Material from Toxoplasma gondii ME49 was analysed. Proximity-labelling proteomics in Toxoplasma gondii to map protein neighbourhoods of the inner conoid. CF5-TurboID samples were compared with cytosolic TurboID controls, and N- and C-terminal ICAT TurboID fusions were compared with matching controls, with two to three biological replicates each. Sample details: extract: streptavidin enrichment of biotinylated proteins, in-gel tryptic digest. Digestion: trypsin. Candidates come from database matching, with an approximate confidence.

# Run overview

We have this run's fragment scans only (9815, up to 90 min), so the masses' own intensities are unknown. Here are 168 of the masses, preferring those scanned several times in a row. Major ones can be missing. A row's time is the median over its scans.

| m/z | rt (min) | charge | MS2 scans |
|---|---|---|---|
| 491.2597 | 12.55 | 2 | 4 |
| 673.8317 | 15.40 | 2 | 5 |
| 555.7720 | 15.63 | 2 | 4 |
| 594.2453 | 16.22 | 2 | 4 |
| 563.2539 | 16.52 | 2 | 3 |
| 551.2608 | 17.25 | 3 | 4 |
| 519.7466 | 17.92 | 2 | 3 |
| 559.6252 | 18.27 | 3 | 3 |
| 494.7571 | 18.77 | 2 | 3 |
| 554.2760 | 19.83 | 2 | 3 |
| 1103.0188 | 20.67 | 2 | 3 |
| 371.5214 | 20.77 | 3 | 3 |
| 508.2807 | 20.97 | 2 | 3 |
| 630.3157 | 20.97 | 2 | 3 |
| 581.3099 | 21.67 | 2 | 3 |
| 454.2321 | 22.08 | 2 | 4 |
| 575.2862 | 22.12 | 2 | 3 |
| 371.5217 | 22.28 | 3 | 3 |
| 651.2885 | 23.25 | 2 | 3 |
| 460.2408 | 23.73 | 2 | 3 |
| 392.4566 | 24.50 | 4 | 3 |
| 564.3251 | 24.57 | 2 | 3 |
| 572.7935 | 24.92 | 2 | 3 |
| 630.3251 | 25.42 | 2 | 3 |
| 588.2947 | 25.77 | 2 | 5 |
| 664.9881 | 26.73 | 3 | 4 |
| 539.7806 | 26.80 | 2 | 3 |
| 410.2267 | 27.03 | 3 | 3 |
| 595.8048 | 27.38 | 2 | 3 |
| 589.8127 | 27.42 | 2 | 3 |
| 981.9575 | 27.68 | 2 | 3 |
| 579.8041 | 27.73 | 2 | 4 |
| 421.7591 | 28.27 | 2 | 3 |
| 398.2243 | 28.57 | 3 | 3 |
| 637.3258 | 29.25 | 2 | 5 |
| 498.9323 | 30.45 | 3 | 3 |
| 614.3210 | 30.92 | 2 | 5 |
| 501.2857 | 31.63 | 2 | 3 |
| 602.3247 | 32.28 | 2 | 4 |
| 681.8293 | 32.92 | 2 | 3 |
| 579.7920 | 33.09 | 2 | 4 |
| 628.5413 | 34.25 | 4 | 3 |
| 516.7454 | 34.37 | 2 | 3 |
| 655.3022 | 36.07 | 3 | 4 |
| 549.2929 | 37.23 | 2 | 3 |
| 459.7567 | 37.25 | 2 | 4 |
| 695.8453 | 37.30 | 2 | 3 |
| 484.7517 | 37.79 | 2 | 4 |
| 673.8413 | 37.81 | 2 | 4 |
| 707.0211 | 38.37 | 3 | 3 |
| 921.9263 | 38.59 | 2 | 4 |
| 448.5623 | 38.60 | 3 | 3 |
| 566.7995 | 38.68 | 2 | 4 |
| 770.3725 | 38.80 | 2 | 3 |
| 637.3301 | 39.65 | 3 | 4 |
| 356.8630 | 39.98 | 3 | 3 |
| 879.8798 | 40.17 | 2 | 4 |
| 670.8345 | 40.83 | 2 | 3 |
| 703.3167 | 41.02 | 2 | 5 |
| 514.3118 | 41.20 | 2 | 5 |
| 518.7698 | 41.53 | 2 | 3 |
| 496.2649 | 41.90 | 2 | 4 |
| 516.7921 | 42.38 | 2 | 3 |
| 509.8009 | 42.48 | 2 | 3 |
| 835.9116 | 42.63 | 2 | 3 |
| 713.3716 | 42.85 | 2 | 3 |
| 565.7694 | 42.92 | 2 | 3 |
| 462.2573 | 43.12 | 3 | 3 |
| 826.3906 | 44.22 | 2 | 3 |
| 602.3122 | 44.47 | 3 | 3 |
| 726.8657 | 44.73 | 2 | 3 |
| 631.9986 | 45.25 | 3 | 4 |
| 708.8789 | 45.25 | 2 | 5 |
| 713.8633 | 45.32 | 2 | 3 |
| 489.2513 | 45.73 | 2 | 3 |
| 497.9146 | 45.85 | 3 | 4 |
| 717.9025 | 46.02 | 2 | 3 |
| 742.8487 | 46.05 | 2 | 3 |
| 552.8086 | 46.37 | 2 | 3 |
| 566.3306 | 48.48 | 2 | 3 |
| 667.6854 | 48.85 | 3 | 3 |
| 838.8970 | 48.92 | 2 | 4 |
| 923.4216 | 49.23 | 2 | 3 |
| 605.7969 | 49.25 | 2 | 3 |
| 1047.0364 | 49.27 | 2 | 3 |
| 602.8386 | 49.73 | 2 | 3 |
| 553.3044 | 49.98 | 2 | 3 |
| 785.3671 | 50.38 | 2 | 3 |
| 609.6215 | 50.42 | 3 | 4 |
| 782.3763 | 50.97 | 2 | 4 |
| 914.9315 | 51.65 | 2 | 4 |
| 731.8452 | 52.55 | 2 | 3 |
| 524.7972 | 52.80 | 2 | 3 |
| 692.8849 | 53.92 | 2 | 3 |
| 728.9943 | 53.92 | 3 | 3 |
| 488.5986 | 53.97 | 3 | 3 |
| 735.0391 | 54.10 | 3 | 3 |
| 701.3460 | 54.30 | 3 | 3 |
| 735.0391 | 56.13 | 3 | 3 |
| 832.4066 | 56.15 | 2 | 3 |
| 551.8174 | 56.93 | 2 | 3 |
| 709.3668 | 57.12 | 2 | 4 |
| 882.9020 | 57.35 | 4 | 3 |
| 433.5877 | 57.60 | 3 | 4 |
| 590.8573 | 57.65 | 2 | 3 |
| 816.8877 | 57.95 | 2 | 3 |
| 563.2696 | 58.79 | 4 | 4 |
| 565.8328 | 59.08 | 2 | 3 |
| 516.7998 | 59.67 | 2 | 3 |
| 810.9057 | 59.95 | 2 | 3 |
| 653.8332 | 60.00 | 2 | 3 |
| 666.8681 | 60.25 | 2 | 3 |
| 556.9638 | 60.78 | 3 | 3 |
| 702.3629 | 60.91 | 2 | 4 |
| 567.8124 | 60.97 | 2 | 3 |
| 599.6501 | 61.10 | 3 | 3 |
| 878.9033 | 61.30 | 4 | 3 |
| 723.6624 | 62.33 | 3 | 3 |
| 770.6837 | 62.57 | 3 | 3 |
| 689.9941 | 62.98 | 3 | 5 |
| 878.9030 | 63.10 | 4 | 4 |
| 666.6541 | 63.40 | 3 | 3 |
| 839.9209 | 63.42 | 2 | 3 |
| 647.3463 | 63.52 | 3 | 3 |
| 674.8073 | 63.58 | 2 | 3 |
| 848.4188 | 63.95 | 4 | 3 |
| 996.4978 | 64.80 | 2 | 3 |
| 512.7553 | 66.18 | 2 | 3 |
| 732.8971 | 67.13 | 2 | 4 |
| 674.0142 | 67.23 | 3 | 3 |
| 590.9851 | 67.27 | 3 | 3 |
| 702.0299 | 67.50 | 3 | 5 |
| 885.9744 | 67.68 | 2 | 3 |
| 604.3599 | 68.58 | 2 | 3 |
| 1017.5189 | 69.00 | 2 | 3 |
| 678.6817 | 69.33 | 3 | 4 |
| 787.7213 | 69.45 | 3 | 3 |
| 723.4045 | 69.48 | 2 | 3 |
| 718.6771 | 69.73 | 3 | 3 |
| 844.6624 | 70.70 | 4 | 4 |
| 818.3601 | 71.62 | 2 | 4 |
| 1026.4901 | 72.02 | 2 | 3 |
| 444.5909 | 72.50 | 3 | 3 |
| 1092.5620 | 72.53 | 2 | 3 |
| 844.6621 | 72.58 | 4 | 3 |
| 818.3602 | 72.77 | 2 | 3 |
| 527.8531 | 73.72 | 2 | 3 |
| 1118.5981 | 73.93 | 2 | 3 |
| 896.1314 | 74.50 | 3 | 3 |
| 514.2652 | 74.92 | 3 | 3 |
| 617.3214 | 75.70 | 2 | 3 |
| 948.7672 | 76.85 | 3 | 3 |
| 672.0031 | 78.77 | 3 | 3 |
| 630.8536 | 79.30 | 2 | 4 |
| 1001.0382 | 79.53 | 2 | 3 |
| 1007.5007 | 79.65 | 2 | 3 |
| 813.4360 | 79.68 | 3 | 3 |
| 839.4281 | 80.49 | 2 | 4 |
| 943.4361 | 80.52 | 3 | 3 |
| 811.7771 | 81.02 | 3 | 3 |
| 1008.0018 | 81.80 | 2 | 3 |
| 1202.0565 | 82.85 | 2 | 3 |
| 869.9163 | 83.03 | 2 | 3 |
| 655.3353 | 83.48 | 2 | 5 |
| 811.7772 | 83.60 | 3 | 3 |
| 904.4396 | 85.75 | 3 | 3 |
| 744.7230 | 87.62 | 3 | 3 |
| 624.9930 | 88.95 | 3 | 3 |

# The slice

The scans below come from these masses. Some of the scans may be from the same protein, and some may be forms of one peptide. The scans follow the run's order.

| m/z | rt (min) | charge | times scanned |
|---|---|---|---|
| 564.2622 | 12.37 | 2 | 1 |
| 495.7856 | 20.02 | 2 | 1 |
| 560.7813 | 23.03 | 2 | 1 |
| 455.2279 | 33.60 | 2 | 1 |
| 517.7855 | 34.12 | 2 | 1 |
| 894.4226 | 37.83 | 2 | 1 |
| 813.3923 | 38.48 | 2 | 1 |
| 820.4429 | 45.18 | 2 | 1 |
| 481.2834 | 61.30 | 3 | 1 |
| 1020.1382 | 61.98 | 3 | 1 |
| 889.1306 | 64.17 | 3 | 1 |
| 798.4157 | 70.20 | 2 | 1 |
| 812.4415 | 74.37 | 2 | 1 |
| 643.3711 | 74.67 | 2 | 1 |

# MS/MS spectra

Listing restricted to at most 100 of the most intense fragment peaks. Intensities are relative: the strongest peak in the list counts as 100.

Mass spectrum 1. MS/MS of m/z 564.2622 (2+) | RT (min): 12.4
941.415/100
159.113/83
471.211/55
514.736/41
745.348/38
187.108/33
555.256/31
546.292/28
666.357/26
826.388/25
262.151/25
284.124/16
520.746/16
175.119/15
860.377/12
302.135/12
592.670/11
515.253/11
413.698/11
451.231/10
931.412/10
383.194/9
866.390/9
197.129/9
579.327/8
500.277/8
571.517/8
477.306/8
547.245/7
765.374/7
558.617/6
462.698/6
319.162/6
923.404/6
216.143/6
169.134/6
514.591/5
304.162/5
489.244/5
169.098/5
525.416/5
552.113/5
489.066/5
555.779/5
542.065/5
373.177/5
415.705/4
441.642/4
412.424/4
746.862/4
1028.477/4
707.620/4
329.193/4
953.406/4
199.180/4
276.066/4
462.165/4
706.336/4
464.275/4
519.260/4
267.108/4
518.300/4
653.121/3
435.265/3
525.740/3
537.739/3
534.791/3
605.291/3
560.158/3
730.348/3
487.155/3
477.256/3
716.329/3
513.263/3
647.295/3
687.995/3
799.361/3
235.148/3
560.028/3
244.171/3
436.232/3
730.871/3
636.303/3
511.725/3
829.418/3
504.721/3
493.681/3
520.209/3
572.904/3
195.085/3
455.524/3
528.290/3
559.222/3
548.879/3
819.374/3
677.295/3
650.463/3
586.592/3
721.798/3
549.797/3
Explained peaks: y1 175.119; y2 304.162; y3 451.231; y4 579.327; y5 666.357; y6 826.388; y6++ 413.698; y7 941.415; y7++ 471.211; y8++ 520.746; b2 187.108; b3 302.135; b4 462.165; b6 677.295; b8 953.406; y7-H2O 923.404; y7-NH3++ 462.698; b2-H2O 169.098; b3-H2O 284.124; a2 159.113; precursor-H2O++ 555.256; DC(cam) internal 276.066
Leading candidate: SVDC(cam)SKFER, 0.99
Probable second peptide in the scan: VPADPSSPDSR/2 at m/z 564.27, with b2 197.129; y2 262.151; b4 383.194; y7 745.348; y8 860.377; b9 866.390; y9 931.412

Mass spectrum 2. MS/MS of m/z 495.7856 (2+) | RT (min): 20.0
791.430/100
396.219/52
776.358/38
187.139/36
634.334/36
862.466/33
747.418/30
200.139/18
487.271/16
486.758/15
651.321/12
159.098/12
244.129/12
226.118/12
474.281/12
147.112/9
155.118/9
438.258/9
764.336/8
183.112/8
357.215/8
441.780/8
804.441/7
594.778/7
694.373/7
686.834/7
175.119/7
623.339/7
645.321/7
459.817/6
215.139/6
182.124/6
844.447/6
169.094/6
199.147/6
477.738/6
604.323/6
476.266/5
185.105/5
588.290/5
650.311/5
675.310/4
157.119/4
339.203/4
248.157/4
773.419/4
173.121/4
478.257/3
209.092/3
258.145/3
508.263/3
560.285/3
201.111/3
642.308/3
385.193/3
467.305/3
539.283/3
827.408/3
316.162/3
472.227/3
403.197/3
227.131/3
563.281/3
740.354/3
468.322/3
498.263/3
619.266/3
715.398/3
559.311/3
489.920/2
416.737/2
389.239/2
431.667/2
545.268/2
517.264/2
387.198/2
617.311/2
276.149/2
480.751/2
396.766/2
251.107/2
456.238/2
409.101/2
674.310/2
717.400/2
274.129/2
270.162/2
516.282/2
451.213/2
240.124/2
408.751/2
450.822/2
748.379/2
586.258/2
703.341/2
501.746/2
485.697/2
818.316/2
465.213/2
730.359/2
Explained peaks: y1 147.112; y3 389.239; y4 476.266; y5 623.339; y6 694.373; y7 791.430; y7++ 396.219; y8 862.466; b2 200.139; b8 844.447; y2-H2O 258.145; y7-H2O 773.419; b2-NH3 183.112; b5-NH3 498.263; precursor-NH3++ 487.271; PAF internal 316.162; PAFS internal 403.197; PAFSL internal 516.282; PAFSLE internal 645.321
Leading candidate: KAPAFSLEK, 0.99

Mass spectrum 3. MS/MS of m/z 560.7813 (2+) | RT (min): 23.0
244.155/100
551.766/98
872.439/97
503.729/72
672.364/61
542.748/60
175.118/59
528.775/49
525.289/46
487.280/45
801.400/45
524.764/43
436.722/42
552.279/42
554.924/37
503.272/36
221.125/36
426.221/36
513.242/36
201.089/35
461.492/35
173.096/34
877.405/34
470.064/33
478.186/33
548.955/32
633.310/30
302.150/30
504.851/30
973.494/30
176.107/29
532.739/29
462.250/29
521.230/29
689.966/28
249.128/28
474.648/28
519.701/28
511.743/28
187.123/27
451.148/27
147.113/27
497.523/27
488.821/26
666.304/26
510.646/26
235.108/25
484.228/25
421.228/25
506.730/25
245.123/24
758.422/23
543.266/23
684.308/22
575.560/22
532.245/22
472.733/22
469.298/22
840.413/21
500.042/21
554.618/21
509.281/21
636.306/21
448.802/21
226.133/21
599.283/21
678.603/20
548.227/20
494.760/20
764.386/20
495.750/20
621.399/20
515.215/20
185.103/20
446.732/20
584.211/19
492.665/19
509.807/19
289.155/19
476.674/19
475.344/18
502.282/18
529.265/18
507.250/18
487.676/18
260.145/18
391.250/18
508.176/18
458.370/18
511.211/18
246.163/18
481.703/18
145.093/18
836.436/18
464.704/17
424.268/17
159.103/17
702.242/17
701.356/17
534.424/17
Explained peaks: y1 175.118; y3 426.221; y4 525.289; y5 672.364; y6 801.400; y7 872.439; y7++ 436.722; y8 973.494; b3-H2O 302.150; EFVH internal 513.242
Leading candidate: FTAEFVHNR, 0.99

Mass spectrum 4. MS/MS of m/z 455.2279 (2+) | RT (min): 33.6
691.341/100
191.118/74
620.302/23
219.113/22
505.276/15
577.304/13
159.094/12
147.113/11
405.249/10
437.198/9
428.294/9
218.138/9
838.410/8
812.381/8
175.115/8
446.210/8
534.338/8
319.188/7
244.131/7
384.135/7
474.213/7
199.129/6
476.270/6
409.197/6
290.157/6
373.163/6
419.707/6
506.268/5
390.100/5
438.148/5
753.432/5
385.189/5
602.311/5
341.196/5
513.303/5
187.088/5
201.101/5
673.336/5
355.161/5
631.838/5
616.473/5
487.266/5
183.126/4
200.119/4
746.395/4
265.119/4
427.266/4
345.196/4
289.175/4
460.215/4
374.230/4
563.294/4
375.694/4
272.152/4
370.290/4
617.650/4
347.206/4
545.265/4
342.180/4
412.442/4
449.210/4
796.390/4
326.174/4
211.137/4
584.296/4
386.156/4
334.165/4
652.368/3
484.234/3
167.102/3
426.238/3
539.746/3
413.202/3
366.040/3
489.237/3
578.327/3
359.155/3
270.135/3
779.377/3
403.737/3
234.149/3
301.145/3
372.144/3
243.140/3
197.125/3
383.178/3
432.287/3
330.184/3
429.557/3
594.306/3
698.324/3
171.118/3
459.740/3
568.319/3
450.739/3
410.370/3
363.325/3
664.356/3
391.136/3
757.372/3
Explained peaks: y1 147.113; y4 505.276; y5 620.302; y6 691.341; y7 838.410; y7++ 419.707; b2 219.113; y4-H2O 487.266; y6-H2O 673.336; b2-H2O 201.101; a2 191.118; immonium W 159.094
Leading candidate: AFADWTAK, 0.99

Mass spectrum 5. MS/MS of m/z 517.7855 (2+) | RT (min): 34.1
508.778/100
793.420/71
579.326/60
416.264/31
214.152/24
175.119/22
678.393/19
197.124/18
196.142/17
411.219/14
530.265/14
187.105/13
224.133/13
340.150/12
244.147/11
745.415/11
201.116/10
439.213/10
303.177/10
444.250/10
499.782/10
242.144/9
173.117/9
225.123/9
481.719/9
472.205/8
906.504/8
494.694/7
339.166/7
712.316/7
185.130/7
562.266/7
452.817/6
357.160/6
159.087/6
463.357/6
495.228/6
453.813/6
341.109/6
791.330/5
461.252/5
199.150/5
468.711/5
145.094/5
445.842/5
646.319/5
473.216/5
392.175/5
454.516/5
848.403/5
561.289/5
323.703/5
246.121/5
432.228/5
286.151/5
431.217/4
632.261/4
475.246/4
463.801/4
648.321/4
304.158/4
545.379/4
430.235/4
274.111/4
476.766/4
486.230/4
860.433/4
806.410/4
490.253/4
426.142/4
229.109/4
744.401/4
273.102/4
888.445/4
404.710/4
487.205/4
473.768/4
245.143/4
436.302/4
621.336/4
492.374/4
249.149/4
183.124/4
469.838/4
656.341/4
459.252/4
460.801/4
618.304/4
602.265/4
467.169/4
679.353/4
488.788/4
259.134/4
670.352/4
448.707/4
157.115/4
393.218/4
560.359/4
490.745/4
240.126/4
Explained peaks: y1 175.119; y2 303.177; y3 416.264; y4 579.326; y5 678.393; y6 793.420; y7 906.504; y2-NH3 286.151; b2-NH3 225.123; b3-H2O 339.166; b3-NH3 340.150; a2 214.152; precursor-H2O++ 508.778
Leading candidate: QLDVYIQR, 0.99

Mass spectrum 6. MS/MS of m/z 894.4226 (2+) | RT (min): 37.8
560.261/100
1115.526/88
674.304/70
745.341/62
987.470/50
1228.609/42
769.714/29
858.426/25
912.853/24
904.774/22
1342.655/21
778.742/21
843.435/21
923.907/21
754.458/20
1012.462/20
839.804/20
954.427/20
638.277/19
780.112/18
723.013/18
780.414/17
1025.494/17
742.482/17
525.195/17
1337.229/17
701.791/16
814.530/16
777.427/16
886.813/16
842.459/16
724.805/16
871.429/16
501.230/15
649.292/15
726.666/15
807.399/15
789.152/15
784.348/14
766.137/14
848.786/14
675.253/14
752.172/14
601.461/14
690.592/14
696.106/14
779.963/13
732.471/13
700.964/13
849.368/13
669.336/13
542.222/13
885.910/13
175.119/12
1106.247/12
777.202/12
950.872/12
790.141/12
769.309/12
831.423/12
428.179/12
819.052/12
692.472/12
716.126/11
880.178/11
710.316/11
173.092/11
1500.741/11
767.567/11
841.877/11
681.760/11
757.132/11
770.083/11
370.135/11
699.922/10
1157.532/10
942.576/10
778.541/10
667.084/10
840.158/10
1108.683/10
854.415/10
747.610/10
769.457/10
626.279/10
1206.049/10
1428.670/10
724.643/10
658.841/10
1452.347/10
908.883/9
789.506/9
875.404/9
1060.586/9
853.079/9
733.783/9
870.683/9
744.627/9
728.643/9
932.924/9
Explained peaks: y1 175.119; y4 560.261; y5 674.304; y6 745.341; y7 858.426; y8 987.470; y9 1115.526; y10 1228.609; y11 1342.655; b2 173.092; b5-H2O 428.179; b6-H2O 542.222; b8-NH3 784.348; b10-H2O 1025.494; precursor-NH3++ 885.910
Leading candidate: TADGTNIQELANPQC(cam)R, 0.99

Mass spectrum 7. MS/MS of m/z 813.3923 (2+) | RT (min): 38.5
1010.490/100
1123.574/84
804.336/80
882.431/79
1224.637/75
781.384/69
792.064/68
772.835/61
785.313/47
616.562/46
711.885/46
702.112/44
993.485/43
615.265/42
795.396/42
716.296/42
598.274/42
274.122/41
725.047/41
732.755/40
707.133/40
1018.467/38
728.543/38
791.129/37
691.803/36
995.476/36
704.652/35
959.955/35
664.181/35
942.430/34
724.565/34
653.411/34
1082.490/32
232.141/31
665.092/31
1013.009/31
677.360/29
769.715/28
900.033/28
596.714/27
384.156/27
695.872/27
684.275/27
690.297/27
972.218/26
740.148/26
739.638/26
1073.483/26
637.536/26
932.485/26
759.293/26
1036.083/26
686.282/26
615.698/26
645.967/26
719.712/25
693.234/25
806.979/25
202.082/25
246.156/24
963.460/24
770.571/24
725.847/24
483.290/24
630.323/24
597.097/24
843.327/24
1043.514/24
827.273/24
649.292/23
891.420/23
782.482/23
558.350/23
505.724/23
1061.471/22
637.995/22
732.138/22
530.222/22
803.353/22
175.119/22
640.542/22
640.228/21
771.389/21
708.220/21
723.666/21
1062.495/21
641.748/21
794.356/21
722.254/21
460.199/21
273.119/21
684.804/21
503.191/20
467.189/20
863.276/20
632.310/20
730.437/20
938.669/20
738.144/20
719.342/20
Explained peaks: y1 175.119; y2 232.141; y7 781.384; y8 882.431; y9 1010.490; y10 1123.574; b3 202.082; b4 273.119; b5-H2O 384.156
Leading candidate: SGGAETLQTGTYLDGR, 0.99

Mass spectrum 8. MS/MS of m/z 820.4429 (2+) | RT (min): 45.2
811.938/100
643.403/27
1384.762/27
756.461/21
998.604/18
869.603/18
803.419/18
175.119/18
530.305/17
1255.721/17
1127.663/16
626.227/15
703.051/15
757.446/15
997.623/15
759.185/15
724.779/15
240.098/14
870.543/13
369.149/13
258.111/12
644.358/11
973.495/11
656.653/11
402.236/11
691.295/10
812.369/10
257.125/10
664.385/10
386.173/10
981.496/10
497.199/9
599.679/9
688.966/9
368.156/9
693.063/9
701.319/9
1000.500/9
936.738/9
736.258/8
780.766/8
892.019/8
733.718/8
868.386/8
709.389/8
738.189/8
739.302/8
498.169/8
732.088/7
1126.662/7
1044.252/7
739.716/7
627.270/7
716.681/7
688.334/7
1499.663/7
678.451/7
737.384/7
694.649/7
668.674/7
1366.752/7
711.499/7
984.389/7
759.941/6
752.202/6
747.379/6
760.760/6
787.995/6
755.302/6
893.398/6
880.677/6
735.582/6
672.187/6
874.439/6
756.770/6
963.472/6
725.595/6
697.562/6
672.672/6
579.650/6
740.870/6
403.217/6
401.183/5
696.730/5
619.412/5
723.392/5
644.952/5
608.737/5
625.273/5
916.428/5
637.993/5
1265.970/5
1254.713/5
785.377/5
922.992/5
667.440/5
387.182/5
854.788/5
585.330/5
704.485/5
Explained peaks: y1 175.119; y4 530.305; y6 756.461; y8 997.623; y9 1126.662; y10 1254.713; b2 257.125; b3 386.173; y11-NH3 1366.752; b2-NH3 240.098; b3-H2O 368.156; b4-NH3 497.199; precursor-NH3++ 811.938
Leading candidate: QQEQEQLLLQQVR, 0.99

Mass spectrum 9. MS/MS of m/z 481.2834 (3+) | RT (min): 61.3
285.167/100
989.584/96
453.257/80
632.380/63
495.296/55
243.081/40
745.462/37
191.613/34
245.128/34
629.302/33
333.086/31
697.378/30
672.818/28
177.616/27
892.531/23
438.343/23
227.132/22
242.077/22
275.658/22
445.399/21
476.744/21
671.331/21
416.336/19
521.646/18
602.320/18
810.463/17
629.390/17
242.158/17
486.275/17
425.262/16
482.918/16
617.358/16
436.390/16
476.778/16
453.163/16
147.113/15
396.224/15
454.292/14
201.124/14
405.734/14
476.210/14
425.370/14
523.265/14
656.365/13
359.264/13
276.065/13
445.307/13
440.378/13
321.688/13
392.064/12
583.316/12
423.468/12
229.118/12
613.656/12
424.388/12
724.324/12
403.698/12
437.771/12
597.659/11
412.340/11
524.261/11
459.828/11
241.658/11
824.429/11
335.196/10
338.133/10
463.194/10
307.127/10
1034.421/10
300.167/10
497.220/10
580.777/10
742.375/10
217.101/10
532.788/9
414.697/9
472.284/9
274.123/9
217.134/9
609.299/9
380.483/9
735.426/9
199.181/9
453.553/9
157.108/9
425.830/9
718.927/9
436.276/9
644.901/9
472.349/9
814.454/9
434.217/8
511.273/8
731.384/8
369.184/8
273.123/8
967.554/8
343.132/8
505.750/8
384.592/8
Explained peaks: y1 147.113; y3 359.264; y4 472.349; y5 632.380; y6 745.462; y7 892.531; y8 989.584; y8++ 495.296; b2 285.167; b3++ 191.613; b4 453.257; b4++ 227.132; b5++ 275.658; b6 697.378; b7 810.463; b7++ 405.734; b8-H2O++ 476.744; b10-NH3++ 583.316; a4 425.262; LC(cam)LV internal 486.275
Leading candidate: RQPAPFLC(cam)LVLK, 0.99

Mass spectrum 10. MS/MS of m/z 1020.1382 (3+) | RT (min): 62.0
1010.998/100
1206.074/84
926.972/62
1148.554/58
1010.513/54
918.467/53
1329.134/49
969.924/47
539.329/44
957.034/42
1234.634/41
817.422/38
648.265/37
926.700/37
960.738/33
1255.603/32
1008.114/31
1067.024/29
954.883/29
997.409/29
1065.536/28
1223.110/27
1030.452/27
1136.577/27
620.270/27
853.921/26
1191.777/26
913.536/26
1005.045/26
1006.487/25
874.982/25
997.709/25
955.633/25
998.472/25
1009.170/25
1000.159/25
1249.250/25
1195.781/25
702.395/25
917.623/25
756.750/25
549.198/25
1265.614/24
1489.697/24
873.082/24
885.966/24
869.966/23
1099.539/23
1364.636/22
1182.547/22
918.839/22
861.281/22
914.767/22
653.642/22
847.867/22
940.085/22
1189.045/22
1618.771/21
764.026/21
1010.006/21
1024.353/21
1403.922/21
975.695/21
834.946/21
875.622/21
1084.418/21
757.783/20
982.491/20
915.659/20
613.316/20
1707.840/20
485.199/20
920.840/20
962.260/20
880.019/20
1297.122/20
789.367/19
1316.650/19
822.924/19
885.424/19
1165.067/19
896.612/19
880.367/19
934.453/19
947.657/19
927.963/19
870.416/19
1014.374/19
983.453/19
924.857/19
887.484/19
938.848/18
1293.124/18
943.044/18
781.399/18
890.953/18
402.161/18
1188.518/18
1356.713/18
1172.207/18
Explained peaks: y14++ 822.924; y22++ 1255.603; y23++ 1329.134; b15++ 870.416; y3-NH3 402.161; y9-H2O 1099.539; y21-NH3++ 1182.547; y23-CH4SO++ 1297.122
Leading candidate: QLC(cam)M(ox)EHGIDQEGLLVDSKQHAYAEDR, 0.35

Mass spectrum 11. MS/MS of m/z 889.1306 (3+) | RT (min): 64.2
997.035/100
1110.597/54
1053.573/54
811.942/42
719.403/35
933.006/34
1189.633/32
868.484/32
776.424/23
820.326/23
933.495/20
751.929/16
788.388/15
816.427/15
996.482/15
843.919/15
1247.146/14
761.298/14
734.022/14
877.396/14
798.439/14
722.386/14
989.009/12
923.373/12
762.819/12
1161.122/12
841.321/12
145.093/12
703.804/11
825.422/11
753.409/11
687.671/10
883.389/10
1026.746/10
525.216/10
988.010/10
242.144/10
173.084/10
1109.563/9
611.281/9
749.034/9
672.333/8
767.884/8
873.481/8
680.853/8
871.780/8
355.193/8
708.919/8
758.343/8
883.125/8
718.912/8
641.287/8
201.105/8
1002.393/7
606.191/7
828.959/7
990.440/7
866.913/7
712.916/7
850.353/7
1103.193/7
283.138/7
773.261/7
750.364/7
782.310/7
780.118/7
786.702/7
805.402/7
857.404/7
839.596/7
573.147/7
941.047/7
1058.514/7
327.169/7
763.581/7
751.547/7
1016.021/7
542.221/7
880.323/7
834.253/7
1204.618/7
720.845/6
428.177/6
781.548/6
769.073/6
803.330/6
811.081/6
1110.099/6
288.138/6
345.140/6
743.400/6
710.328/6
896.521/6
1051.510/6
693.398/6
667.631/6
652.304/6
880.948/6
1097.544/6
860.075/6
Explained peaks: y12++ 719.403; y13++ 776.424; y14++ 811.942; y15++ 868.484; y16++ 933.006; y17++ 997.035; y18++ 1053.573; y19++ 1110.597; y20++ 1161.122; y21++ 1189.633; y22++ 1247.146; b4 345.140; b5-H2O 428.177; b6-H2O 542.221; precursor-H2O+++ 883.125; ANP internal 283.138
Leading candidate: TADGTNIQELANPQC(cam)REPLIGLVR, 0.90

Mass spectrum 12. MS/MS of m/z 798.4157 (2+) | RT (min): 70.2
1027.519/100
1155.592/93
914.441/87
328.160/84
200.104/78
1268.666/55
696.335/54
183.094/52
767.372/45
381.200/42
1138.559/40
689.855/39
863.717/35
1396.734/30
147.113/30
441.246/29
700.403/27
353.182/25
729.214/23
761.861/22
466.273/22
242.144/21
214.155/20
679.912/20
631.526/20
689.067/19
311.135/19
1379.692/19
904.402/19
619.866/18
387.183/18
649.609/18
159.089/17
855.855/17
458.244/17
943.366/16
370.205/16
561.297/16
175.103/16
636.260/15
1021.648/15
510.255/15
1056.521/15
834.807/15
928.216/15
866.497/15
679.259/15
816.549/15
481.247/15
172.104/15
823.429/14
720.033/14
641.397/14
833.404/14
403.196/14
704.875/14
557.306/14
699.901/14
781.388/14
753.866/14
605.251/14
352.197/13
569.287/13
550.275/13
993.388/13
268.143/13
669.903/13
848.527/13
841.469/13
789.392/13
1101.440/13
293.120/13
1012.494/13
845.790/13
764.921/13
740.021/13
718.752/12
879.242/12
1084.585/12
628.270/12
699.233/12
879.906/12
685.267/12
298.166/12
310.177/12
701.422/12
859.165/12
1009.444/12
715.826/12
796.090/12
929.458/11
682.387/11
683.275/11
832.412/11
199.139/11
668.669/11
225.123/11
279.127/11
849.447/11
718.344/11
Explained peaks: y1 147.113; y2 310.177; y4 510.255; y5 696.335; y6 767.372; y7 914.441; y8 1027.519; y9 1155.592; y10 1268.666; y11 1396.734; b2 200.104; b3 328.160; b4 441.246; b6 682.387; y9-NH3 1138.559; y9-H2O++ 569.287; y11-NH3 1379.692; y11-H2O++ 689.855; b3-NH3 311.135
Leading candidate: AQQLQLFAWEAYK, 0.99

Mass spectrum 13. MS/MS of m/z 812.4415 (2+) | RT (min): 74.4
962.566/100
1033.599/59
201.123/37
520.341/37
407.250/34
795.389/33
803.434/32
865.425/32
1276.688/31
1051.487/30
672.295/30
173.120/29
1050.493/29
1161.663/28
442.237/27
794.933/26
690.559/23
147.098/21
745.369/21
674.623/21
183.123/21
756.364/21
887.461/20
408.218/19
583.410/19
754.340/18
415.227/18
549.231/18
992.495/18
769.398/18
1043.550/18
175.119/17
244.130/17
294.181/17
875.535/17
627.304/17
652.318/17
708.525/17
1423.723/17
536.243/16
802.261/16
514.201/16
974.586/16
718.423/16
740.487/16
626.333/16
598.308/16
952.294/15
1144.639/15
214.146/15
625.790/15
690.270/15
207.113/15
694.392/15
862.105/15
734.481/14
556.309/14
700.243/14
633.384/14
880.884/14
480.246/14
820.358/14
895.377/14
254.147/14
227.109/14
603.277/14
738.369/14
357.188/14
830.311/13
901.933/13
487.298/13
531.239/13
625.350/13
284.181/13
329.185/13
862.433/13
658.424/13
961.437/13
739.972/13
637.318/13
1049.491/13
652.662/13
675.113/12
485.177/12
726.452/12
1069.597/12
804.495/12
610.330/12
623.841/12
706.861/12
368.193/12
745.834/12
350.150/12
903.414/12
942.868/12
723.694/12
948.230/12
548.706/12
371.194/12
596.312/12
Explained peaks: y2 294.181; y7 804.495; y8 875.535; y9 962.566; y10 1033.599; y11 1161.663; y12 1276.688; b2 201.123; y11-NH3 1144.639; precursor-H2O++ 803.434
Leading candidate: ISFDQASANGILLFK, 0.99

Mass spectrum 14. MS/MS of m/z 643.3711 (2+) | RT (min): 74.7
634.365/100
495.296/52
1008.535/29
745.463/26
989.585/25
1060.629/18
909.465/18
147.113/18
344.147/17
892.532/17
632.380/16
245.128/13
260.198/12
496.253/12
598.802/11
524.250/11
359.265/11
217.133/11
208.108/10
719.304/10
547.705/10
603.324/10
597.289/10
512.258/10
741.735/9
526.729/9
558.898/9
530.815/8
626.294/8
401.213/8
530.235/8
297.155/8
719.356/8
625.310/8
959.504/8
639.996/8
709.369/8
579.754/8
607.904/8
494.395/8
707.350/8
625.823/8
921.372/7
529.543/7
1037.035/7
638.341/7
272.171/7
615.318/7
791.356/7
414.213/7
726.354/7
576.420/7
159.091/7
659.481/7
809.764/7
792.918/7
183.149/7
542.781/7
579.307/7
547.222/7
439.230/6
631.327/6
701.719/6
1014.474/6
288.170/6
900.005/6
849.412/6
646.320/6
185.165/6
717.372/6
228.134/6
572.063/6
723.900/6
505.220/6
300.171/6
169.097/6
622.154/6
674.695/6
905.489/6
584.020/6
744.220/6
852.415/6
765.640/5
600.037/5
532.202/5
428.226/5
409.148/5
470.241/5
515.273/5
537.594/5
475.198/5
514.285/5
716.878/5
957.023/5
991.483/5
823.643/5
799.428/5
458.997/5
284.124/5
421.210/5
Compared with scan 9, this peptide measures about 156.10 Da lighter. Shared peaks include that scan's y1, y3, y5, y6, y7, y8 and y8++. Moved by the same mass: scan 9's b4 to 297.155 (b3 here).
Explained peaks: y1 147.113; y2 260.198; y3 359.265; y5 632.380; y6 745.463; y7 892.532; y8 989.585; y8++ 495.296; y9 1060.629; y9++ 530.815; b3 297.155; b2-H2O 208.108; b5-NH3 524.250; b8-H2O 909.465; b9-H2O 1008.535; precursor-H2O++ 634.365; PFLC(cam)L internal 631.327
Leading candidate: QPAPFLC(cam)LVLK, 0.99

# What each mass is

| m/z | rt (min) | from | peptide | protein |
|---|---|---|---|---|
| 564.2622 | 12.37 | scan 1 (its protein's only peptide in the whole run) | SVDC(cam)SKFER | POLR2H (rests on one peptide) |
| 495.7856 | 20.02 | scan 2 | KAPAFSLEK | Pre-mRNA-splicing factor 38 (S8GGV4) |
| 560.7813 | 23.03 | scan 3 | FTAEFVHNR | Importin-beta N-terminal domain-containing protein (A0A125YMQ9) |
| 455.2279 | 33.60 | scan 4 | AFADWTAK | Importin-beta N-terminal domain-containing protein (A0A125YMQ9) |
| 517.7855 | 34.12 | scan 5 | QLDVYIQR | Importin-beta N-terminal domain-containing protein (A0A125YMQ9) |
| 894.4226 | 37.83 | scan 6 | TADGTNIQELANPQC(cam)R | Importin-beta N-terminal domain-containing protein (A0A125YMQ9) |
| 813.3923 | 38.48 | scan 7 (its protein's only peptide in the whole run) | SGGAETLQTGTYLDGR | ARM repeat protein (A0A125YLM7) (rests on one peptide) |
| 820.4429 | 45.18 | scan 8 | QQEQEQLLLQQVR | Pre-mRNA-splicing factor 38 (S8GGV4) |
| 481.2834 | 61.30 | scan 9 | RQPAPFLC(cam)LVLK | Pre-mRNA-splicing factor 38 (S8GGV4) |
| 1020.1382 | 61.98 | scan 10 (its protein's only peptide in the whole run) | QLC(cam)M(ox)EHGIDQEGLLVDSKQHAYAEDR (only a guess) | Tubulin gamma chain (S8F111), if the peptide is right (rests on one peptide) |
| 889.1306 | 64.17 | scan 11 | TADGTNIQELANPQC(cam)REPLIGLVR | Importin-beta N-terminal domain-containing protein (A0A125YMQ9) |
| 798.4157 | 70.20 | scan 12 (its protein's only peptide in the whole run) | AQQLQLFAWEAYK | Pre-mRNA-splicing factor SLU7 (A0A125YHA6) (rests on one peptide) |
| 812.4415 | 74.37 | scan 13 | ISFDQASANGILLFK | Importin-beta N-terminal domain-containing protein (A0A125YMQ9) |
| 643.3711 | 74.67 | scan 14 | QPAPFLC(cam)LVLK | Pre-mRNA-splicing factor 38 (S8GGV4) |

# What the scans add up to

- Scans 2, 8, 9 and 14: 4 peptides of Pre-mRNA-splicing factor 38 (TGME49_266030, S8GGV4). These scans cover residues 65-76, 238-250 and 484-492 of its 524 residues.
- Scans 3, 4, 5, 6, 11 and 13: 6 peptides of Importin-beta N-terminal domain-containing protein (TGME49_222380, A0A125YMQ9). These scans cover residues 402-409, 452-459, 777-800, 857-865 and 869-883 of its 1147 residues.